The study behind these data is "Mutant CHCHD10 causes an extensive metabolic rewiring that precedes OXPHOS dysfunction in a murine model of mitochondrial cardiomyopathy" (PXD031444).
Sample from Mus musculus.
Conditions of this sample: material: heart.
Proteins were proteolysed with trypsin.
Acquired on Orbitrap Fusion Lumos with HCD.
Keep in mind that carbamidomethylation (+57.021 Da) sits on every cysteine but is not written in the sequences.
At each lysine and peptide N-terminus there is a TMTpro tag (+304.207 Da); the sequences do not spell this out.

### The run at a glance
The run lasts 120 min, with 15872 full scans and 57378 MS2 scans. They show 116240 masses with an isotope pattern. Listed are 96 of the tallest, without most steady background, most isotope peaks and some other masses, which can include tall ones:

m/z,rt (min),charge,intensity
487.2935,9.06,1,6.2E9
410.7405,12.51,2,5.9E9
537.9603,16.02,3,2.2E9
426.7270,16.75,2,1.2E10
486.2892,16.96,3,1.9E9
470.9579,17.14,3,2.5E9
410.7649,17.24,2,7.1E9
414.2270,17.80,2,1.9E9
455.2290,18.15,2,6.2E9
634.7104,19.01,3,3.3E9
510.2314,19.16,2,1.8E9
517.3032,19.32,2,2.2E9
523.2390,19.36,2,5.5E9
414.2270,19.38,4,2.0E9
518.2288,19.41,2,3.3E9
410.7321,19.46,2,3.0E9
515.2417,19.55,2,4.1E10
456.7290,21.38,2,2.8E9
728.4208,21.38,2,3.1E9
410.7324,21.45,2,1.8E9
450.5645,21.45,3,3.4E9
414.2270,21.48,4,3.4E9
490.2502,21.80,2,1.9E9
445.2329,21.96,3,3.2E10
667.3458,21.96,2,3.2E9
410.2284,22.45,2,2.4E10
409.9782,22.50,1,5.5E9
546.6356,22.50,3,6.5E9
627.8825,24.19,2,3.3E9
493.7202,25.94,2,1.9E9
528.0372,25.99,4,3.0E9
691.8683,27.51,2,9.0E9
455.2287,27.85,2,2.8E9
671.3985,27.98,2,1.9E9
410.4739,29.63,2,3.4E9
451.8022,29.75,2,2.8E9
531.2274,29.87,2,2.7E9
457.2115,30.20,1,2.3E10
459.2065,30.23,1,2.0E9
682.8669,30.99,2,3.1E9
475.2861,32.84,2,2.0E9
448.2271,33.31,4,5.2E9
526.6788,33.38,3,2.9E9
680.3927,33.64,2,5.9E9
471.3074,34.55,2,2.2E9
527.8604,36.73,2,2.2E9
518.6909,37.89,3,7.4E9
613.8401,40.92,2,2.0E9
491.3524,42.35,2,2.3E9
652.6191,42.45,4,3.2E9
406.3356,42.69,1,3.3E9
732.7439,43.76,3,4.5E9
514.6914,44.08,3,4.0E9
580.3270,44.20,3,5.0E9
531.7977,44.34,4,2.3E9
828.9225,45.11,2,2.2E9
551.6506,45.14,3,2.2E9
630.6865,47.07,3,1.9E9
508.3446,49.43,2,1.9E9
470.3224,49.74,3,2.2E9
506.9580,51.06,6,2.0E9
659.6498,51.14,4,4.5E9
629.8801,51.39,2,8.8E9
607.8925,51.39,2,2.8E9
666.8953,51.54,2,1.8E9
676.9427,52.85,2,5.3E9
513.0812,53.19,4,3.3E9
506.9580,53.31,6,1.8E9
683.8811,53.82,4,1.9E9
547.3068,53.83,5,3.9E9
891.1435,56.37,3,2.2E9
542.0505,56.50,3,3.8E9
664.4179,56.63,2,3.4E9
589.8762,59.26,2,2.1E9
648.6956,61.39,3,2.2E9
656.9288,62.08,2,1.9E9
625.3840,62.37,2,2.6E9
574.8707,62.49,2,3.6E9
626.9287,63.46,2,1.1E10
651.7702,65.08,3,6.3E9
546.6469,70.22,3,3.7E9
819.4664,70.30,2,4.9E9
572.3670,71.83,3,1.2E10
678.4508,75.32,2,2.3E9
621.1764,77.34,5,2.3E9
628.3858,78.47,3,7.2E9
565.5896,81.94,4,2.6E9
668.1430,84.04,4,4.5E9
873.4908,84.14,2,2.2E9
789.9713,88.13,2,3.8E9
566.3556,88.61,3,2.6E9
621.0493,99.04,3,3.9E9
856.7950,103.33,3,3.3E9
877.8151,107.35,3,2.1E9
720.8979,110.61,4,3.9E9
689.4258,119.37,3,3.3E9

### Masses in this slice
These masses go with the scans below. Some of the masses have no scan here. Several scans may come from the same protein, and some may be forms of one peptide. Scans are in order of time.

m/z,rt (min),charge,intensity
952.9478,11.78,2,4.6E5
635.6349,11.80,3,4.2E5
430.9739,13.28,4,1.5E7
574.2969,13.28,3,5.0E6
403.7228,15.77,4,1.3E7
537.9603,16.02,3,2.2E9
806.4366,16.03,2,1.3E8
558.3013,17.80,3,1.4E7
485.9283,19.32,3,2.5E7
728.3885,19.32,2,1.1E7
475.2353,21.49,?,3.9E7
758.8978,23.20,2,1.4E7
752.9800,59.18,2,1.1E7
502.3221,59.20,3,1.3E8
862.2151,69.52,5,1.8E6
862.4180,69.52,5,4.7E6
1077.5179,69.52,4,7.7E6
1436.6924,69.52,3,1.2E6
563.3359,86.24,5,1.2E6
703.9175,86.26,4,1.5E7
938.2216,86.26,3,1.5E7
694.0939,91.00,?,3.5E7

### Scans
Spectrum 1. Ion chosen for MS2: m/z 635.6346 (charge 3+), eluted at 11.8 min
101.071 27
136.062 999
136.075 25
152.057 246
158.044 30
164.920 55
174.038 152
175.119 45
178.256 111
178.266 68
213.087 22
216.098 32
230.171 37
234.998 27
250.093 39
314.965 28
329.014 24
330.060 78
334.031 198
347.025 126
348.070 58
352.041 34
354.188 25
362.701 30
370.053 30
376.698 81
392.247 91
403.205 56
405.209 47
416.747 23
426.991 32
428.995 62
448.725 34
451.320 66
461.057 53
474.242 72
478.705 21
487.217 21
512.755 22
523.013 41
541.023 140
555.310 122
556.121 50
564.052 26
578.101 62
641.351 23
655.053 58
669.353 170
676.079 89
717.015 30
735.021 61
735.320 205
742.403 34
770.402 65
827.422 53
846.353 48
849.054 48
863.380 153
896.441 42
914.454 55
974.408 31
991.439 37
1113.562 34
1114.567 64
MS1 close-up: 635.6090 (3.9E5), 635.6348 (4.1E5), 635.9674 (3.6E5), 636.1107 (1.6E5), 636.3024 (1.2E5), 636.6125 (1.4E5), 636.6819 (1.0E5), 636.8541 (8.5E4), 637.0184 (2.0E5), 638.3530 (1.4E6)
Candidate sequences: {"SYNTGSQQTCANNR": 0.99}
Source protein: Nidogen-1 (Nid1, P10493)
Assigned peaks: 735.320 y6 | 669.353 b3 | 863.380 y7 | 555.310 b2 | 392.247 b1 | 474.242 y4 | 770.402 b4 | 403.205 y3 | 914.454 b6 | 827.422 b5 | 846.353 y7-NH3 | 175.119 y1 | 896.441 b6-H2O | 991.439 y8 | 742.403 a4 | 974.408 y8-NH3 | 101.071 immonium Q | 136.075 immonium Y | 487.217 y8-H2O^2

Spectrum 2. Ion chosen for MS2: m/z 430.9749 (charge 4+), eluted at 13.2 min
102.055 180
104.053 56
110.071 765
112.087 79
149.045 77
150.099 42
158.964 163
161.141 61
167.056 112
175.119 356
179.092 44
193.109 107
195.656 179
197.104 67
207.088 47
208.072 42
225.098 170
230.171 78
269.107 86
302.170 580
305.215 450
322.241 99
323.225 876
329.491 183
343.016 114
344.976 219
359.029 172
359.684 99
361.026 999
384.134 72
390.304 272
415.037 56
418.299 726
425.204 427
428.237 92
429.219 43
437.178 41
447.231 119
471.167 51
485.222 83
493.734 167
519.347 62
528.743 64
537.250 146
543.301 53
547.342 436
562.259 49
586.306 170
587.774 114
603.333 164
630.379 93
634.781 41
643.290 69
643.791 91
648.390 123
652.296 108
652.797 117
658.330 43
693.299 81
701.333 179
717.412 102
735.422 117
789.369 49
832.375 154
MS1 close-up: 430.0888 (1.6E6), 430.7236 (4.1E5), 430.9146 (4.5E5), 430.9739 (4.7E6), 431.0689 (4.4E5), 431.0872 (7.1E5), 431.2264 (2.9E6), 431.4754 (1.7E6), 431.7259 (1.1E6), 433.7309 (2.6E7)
Candidate sequences: {"IETSHMDGTNRR": 0.99}
Source protein: Nidogen-1 (Nid1, P10493)
Assigned peaks: 110.071 immonium H | 418.299 b1 | 302.170 y5^2 | 305.215 whole tag | 547.342 b2 | 425.204 y7^2 | 175.119 y1 | 390.304 a1 | 329.491 y8^3 | 102.055 immonium E | 701.333 y6-NH3 | 225.098 internal SH | 586.306 y5-NH3 | 493.734 y8^2 | 603.333 y5 | 832.375 y7-NH3 | 537.250 y9^2 | 648.390 b3 | 735.422 b4 | 652.797 y11^2 isotope | 587.774 y10^2 | 652.296 y11^2 | 717.412 b4-H2O | 359.684 y6^2 | 630.379 b3-H2O | 428.237 y3-NH3 | 643.791 y11-H2O^2 isotope | 269.107 internal HM | 485.222 y8-NH3^2 | 112.087 immonium R-NH3 | 384.134 internal HMD | 643.290 y11-H2O^2 | 197.104 internal SH-CO | 519.347 a2 | 104.053 immonium M | 471.167 internal SHMD | 207.088 internal SH-H2O | 429.219 internal GTNR

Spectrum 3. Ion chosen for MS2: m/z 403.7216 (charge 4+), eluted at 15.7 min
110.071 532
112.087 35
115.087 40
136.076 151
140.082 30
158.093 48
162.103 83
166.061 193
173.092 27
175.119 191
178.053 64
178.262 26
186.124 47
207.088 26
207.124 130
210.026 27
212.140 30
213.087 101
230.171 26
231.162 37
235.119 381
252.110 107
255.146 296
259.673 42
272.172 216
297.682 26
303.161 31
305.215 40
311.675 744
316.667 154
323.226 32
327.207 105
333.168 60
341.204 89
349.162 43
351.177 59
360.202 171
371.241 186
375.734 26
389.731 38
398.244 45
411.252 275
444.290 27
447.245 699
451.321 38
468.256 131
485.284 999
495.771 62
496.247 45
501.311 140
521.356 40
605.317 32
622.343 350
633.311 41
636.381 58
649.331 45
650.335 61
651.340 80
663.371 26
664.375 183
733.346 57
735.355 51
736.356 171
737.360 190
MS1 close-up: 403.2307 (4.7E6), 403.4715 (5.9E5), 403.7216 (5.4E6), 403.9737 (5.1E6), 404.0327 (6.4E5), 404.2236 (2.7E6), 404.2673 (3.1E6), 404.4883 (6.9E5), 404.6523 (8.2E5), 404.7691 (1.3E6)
Candidate sequences: {"RGYPDPHNVPR": 0.99}
Source protein: Nidogen-1 (Nid1, P10493)
Assigned peaks: 485.284 y4 | 311.675 y5^2 | 447.245 b5^2 | 110.071 immonium H | 235.119 internal PH | 622.343 y5 | 255.146 y2-NH3 | 272.172 y2 | 175.119 y1 | 371.241 y3 | 664.375 b3-NH3 | 360.202 y6^2 | 136.076 immonium Y | 501.311 b2-NH3 | 468.256 y4-NH3 | 207.124 internal PH-CO | 252.110 internal HN | 213.087 internal PD | 341.204 b3^2 | 495.771 b6^2 | 351.177 internal HNV | 158.093 y1-NH3 | 186.124 y3^2 | 349.162 internal PHN | 259.673 b2^2 | 305.215 whole tag | 389.731 b4^2 | 231.162 b1^2 | 112.087 immonium R-NH3 | 605.317 y5-NH3 | 303.161 y5-NH3^2

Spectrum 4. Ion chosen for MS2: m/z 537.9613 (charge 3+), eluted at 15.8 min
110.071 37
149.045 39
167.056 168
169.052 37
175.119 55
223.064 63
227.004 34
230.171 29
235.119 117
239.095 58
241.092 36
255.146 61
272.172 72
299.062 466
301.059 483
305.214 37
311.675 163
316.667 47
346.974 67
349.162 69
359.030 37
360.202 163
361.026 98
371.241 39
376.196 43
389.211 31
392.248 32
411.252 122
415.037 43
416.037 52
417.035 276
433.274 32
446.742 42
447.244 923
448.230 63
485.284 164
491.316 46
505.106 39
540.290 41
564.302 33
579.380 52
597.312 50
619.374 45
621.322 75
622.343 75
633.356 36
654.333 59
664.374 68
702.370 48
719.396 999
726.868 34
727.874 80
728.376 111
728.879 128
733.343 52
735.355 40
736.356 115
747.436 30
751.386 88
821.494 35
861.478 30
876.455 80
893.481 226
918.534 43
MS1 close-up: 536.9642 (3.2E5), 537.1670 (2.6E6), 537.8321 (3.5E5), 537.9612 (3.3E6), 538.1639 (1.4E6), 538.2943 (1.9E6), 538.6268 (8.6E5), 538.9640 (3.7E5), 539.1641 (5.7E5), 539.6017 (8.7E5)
The same neutral mass as scan 3, at another charge and at about the same time. The peaks in common include that scan's b5^2, y1, y2, y3, y4, y5, y5^2 and y6^2.
Candidate sequences: {"RGYPDPHNVPR": 0.99}
Source protein: Nidogen-1 (Nid1, P10493)
Assigned peaks: 719.396 y6 | 447.244 b5^2 | 893.481 b5 | 485.284 y4 | 311.675 y5^2 | 360.202 y6^2 | 235.119 internal PH | 876.455 b5-NH3 | 621.322 b8^2 | 622.343 y5 | 272.172 y2 | 349.162 internal PHN | 664.374 b3-NH3 | 448.230 internal PHNV | 255.146 y2-NH3 | 175.119 y1 | 702.370 y6-NH3 | 371.241 y3 | 305.214 whole tag | 110.071 immonium H | 564.302 b7^2

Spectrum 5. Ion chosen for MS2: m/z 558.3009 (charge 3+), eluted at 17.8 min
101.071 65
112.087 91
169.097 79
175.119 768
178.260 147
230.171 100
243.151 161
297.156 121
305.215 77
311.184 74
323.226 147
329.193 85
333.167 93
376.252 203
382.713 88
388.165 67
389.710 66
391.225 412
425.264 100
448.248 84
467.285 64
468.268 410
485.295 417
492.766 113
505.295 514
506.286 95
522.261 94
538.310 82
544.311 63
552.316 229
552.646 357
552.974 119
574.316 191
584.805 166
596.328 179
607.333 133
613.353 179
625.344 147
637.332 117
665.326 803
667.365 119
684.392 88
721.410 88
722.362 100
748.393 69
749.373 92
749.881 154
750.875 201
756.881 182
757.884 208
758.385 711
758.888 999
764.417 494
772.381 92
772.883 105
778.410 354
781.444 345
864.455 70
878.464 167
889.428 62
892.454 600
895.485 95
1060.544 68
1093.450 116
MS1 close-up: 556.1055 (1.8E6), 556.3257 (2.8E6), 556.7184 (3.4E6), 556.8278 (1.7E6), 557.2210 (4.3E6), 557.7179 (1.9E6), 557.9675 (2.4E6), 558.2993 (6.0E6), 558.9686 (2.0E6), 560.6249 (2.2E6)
Candidate sequences: {"AECLNPAQPGRR": 0.99}
Source protein: Nidogen-1 (Nid1, P10493)
Assigned peaks: 665.326 b3 | 175.119 y1 | 892.454 b5 | 505.295 b2 | 764.417 y7-NH3 | 485.295 y4 | 391.225 y7^2 | 468.268 y4-NH3 | 778.410 b4 | 781.444 y7 | 376.252 b1 | 613.353 y5 | 596.328 y5-NH3 | 878.464 y8-NH3 | 584.805 y10^2 | 243.151 y4^2 | 607.333 internal PAQPGR | 297.156 internal PAQ | 667.365 y6-NH3 | 637.332 a3 | 895.485 y8 | 112.087 immonium R-NH3 | 382.713 y7-NH3^2 | 684.392 y6 | 448.248 y8^2 | 169.097 internal PA | 305.215 whole tag | 311.184 internal PGR | 864.455 a5 | 1060.544 b7 | 388.165 internal CLN | 101.071 immonium Q | 467.285 y4-H2O

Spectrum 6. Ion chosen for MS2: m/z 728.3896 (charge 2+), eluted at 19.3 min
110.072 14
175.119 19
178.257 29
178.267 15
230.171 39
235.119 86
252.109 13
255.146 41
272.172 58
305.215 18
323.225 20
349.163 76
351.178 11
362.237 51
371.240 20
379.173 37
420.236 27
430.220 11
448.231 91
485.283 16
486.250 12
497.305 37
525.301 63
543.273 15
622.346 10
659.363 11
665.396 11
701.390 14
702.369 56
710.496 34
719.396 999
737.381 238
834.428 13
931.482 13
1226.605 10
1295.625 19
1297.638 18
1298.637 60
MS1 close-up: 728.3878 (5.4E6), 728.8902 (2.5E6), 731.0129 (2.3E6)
Compared with scan 3, the neutral mass is about 156.09 Da lighter. Shared peaks include scan 3's y1, y2, y3 and y4.
Candidate sequences: {"GYPDPHNVPR": 0.99}
Source protein: Nidogen-1 (Nid1, P10493)
Assigned peaks: 719.396 y6 | 737.381 b4 | 448.231 internal PHNV | 235.119 internal PH | 349.163 internal PHN | 525.301 b2 | 272.172 y2 | 702.369 y6-NH3 | 362.237 b1 | 255.146 y2-NH3 | 497.305 a2 | 371.240 y3 | 175.119 y1 | 305.215 whole tag | 485.283 y4 | 543.273 b7^2 | 110.072 immonium H | 252.109 internal HN | 931.482 y8 | 834.428 b5 | 486.250 b6^2 | 351.178 internal HNV | 622.346 b3

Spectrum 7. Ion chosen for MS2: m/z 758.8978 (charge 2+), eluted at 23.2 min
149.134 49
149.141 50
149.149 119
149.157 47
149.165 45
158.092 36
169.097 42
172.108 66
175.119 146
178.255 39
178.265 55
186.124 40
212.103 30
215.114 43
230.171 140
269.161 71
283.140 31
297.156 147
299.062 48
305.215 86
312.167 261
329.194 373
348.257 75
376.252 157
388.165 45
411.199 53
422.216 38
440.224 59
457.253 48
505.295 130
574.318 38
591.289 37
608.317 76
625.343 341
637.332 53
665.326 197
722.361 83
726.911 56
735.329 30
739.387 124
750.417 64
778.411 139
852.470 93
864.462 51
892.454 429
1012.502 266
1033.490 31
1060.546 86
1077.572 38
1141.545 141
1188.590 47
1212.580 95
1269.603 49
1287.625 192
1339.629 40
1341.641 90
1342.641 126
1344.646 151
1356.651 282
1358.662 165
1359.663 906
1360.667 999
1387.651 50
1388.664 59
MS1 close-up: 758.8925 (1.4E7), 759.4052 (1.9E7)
Against scan 5, this peptide measures about 156.10 Da lighter. Shared peaks include that scan's b1, b2, b3, b4, b5, b7 and y1. Shifted by that mass: that scan's y4 to 329.194 (y3 here), y5 to 457.253 (y4 here), y7 to 625.343 (y6 here), y8 to 739.387 (y7 here).
Candidate sequences: {"AECLNPAQPGR": 0.99}
Source protein: Nidogen-1 (Nid1, P10493)
Assigned peaks: 892.454 b5 | 329.194 y3 | 625.343 y6 | 1012.502 y9 | 312.167 y3-NH3 | 665.326 b3 | 376.252 b1 | 297.156 internal PAQ | 175.119 y1 | 1141.545 y10 | 778.411 b4 | 505.295 b2 | 739.387 y7 | 852.470 y8 | 305.215 whole tag | 1060.546 b7 | 722.361 y7-NH3 | 608.317 y6-NH3 | 348.257 a1 | 750.417 a4 | 440.224 y4-NH3 | 411.199 internal NPAQ | 637.332 a3 | 864.462 a5 | 457.253 y4 | 388.165 internal CLN | 215.114 y2-NH3 | 169.097 internal PA | 158.092 y1-NH3 | 283.140 internal NPA | 212.103 internal NP

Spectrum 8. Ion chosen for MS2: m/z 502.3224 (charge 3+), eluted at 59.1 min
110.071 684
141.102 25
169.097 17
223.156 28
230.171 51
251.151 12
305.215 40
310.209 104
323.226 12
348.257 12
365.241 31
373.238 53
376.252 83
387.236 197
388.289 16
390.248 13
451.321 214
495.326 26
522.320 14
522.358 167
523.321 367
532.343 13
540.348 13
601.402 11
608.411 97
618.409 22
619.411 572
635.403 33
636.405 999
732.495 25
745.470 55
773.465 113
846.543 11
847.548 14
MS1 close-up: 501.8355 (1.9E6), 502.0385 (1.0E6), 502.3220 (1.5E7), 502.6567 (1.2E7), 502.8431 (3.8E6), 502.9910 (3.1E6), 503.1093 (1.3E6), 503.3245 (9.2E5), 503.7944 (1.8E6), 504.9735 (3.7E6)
Candidate sequences: {"AFLHIPAK": 0.99}
Source protein: Nidogen-1 (Nid1, P10493)
Assigned peaks: 636.405 b3 | 110.071 immonium H | 619.411 y3 | 523.321 b2 | 451.321 y1 | 387.236 b4^2 | 522.358 y2 | 773.465 b4 | 310.209 y3^2 | 608.411 a3 | 376.252 b1 | 745.470 a4 | 305.215 whole tag | 223.156 internal LH-CO | 495.326 a2 | 141.102 internal PA-CO | 732.495 y4 | 169.097 internal PA | 348.257 a1 | 251.151 internal LH | 601.402 y3-H2O

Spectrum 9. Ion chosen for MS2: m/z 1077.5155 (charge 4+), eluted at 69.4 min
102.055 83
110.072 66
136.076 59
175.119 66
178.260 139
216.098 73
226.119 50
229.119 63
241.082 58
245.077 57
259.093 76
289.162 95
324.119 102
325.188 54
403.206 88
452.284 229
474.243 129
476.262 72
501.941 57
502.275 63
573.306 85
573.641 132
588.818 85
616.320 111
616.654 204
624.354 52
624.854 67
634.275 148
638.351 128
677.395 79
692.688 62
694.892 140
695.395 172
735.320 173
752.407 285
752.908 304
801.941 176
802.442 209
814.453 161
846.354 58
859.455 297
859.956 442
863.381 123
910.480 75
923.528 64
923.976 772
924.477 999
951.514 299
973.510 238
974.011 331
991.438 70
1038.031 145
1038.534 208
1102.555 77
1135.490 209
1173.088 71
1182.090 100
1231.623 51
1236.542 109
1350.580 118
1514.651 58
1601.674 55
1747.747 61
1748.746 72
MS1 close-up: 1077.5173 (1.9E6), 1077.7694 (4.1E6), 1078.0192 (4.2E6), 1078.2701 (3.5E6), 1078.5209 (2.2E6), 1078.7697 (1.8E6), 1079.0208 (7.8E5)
Compared with scan 1, the neutral mass is about 2402.15 Da heavier. Shared peaks include scan 1's y1, y3, y4, y6, y7 and y8.
Candidate sequences: {"FPQHHPQVIDVDEVEETGVVFSYNTGSQQTCANNR": 0.99}
Source protein: Nidogen-1 (Nid1, P10493)
Assigned peaks: 924.477 b13^2 isotope | 923.976 b13^2 | 859.956 b12^2 isotope | 974.011 b14^2 isotope | 752.908 b10^2 isotope | 951.514 b5 | 859.455 b12^2 | 752.407 b10^2 | 973.510 b14^2 | 452.284 b1 | 802.442 b11^2 isotope | 1135.490 y10 | 1038.534 b15^2 isotope | 616.654 b13^3 isotope | 801.941 b11^2 | 735.320 y6 | 695.395 b9^2 isotope | 814.453 b4 | 634.275 y5 | 1038.031 b15^2 | 694.892 b9^2 | 573.641 b12^3 isotope | 474.243 y4 | 638.351 b8^2 | 863.381 y7 | 1350.580 y12 | 616.320 b13^3 | 1236.542 y11 | 289.162 y2 | 403.206 y3 | 573.306 b12^3 | 588.818 b7^2 | 102.055 immonium E | 677.395 b3 | 1102.555 b16^2 | 259.093 internal EE | 216.098 internal NT | 476.262 b5^2 | 1748.746 y15 isotope | 991.438 y8 | 175.119 y1 | 110.072 immonium H | 229.119 internal ID | 502.275 b10^3 isotope | 1747.747 y15 | 136.076 immonium Y | 241.082 internal EE-H2O | 846.354 y7-NH3 | 501.941 b10^3 | 245.077 internal DE | 325.188 internal PQV | 226.119 internal PQ

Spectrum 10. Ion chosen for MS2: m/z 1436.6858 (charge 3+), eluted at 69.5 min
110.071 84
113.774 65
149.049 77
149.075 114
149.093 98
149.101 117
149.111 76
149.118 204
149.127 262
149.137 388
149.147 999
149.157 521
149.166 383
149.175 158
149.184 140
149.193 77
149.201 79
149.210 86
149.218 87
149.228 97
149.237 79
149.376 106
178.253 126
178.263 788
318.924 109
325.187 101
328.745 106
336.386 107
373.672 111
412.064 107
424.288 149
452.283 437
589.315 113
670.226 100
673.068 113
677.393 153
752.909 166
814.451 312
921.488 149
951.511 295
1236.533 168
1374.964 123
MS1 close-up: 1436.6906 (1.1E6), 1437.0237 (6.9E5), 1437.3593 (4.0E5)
Candidate sequences: {"FPQHHPQ[Deamidated]VIDVDEVEETGVVFSYNTGSQQTCANNR": 0.30, "FPQHHPQVIDVDEVEETGVVFSYNTGSQQTCANNR via the M+1 peak": 0.20, "FPQHHPQVIDVDEVEETGVVFSYN[Deamidated]TGSQQTCANNR": 0.10, "none of these": 0.40}
Source protein: Nidogen-1 (Nid1, P10493), if the peptide is right
Assigned peaks (first sequence): 452.283 b1 | 814.451 b4 | 951.511 b5 | 1236.533 y11 | 677.393 b3 | 424.288 a1 | 110.071 immonium H

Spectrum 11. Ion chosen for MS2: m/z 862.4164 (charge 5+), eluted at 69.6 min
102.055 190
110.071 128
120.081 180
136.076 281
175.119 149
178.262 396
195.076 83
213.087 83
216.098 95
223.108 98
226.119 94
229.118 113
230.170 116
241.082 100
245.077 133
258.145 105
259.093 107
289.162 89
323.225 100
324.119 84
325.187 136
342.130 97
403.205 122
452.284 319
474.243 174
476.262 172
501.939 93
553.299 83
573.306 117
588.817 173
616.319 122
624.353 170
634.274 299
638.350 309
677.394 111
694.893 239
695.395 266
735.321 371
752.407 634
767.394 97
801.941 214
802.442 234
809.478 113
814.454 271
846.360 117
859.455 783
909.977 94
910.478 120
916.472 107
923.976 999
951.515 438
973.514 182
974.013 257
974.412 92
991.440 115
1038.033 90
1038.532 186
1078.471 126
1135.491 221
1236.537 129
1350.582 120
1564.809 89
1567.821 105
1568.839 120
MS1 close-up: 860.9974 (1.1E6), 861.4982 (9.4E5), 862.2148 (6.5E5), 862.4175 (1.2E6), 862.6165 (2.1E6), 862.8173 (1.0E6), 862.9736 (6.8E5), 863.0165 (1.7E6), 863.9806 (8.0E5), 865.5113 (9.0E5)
Candidate sequences: {"FPQHHPQVIDVDEVEETGVVFSYNTGSQQTCANNR via the M+1 peak": 0.99}
Source protein: Nidogen-1 (Nid1, P10493)
Assigned peaks: 923.976 b13^2 | 859.455 b12^2 | 752.407 b10^2 | 951.515 b5 | 735.321 y6 | 452.284 b1 | 638.350 b8^2 | 634.274 y5 | 136.076 immonium Y | 814.454 b4 | 695.395 b9^2 isotope | 974.013 b14^2 isotope | 694.893 b9^2 | 802.442 b11^2 isotope | 1135.491 y10 | 801.941 b11^2 | 102.055 immonium E | 1038.532 b15^2 isotope | 973.514 b14^2 | 120.081 immonium F | 474.243 y4 | 588.817 b7^2 | 476.262 b5^2 | 175.119 y1 | 325.187 internal PQV | 245.077 internal DE | 1236.537 y11 | 110.071 immonium H | 1078.471 y9 | 403.205 y3 | 616.319 b13^3 | 1350.582 y12 | 846.360 y7-NH3 | 573.306 b12^3 | 991.440 y8 | 229.118 internal ID | 677.394 b3 | 259.093 internal EE | 258.145 internal TGV | 241.082 internal EE-H2O | 216.098 internal NT | 226.119 internal PQ | 501.939 b10^3 | 974.412 y8-NH3 | 1038.033 b15^2 | 289.162 y2 | 553.299 internal PQVID

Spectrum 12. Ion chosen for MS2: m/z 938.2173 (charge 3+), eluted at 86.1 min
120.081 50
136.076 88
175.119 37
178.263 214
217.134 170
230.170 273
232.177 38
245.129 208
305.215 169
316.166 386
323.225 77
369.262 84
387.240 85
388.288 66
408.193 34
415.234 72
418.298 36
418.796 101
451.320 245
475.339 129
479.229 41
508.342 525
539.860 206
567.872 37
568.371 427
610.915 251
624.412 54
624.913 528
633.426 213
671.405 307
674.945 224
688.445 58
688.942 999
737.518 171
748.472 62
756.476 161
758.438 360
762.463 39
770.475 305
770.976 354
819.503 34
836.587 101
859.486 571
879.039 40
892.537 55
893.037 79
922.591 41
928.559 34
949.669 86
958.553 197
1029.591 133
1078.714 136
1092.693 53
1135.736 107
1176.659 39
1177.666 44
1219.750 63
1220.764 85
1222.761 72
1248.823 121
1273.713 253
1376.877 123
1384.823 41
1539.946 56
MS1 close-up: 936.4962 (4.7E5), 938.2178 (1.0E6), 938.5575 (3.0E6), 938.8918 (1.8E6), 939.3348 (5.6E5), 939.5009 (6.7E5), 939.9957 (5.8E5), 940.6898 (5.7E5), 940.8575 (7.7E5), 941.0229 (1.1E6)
Candidate sequences: {"KVLEGLQYPFAVTSYGK": 0.99}
Source protein: Nidogen-1 (Nid1, P10493)
Assigned peaks: 688.942 b7^2 | 859.486 y5 | 624.913 b6^2 | 508.342 y2 | 568.371 b5^2 | 316.166 internal PFA | 758.438 y4 | 770.976 b8^2 isotope | 671.405 y3 | 770.475 b8^2 | 1273.713 y9 | 451.320 y1 | 245.129 internal PF | 539.860 b4^2 | 958.553 y6 | 737.518 b1 | 217.134 internal PF-CO | 305.215 whole tag | 1078.714 b4 | 1029.591 y7 | 475.339 b3^2 | 1376.877 b7 | 1248.823 b6 | 1135.736 b5 | 418.796 b2^2 | 836.587 b2 | 136.076 immonium Y | 949.669 b3 | 369.262 b1^2 | 893.037 b10^2 isotope | 415.234 internal PFAV | 1539.946 b8 | 892.537 b10^2 | 120.081 immonium F | 1177.666 y8 isotope | 479.229 internal YPFA | 1176.659 y8 | 408.193 internal YPF

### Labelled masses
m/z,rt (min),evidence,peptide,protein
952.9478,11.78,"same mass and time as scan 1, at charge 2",SYNTGSQQTCANNR,Nid1
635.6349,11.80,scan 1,SYNTGSQQTCANNR,Nid1
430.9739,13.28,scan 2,IETSHMDGTNRR,Nid1
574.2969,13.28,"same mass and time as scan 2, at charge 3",IETSHMDGTNRR,Nid1
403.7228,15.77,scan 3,RGYPDPHNVPR,Nid1
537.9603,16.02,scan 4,RGYPDPHNVPR,Nid1
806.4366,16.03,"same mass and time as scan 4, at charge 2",RGYPDPHNVPR,Nid1
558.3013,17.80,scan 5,AECLNPAQPGRR,Nid1
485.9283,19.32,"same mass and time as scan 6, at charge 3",GYPDPHNVPR,Nid1
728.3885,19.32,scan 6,GYPDPHNVPR,Nid1
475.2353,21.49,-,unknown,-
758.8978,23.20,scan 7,AECLNPAQPGR,Nid1
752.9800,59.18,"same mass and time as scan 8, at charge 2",AFLHIPAK,Nid1
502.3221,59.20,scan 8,AFLHIPAK,Nid1
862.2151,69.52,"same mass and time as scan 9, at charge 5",FPQHHPQVIDVDEVEETGVVFSYNTGSQQTCANNR,Nid1
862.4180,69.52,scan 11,FPQHHPQVIDVDEVEETGVVFSYNTGSQQTCANNR via the M+1 peak,Nid1
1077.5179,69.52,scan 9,FPQHHPQVIDVDEVEETGVVFSYNTGSQQTCANNR,Nid1
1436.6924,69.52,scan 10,FPQHHPQ[Deamidated]VIDVDEVEETGVVFSYNTGSQQTCANNR (only a guess),"Nid1, if the peptide is right"
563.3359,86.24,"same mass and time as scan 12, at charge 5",KVLEGLQYPFAVTSYGK,Nid1
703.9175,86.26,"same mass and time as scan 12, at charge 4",KVLEGLQYPFAVTSYGK,Nid1
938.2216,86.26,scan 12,KVLEGLQYPFAVTSYGK,Nid1
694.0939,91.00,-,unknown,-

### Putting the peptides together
- Scans 1, 2, 3, 4, 5, 6, 7, 8, 9, 11 and 12: 9 peptides of Nidogen-1 (Nid1, P10493). These scans cover residues 318-328, 358-392, 969-976, 1088-1099 and 1131-1159 of its 1245 residues. Scan 10 may belong here too.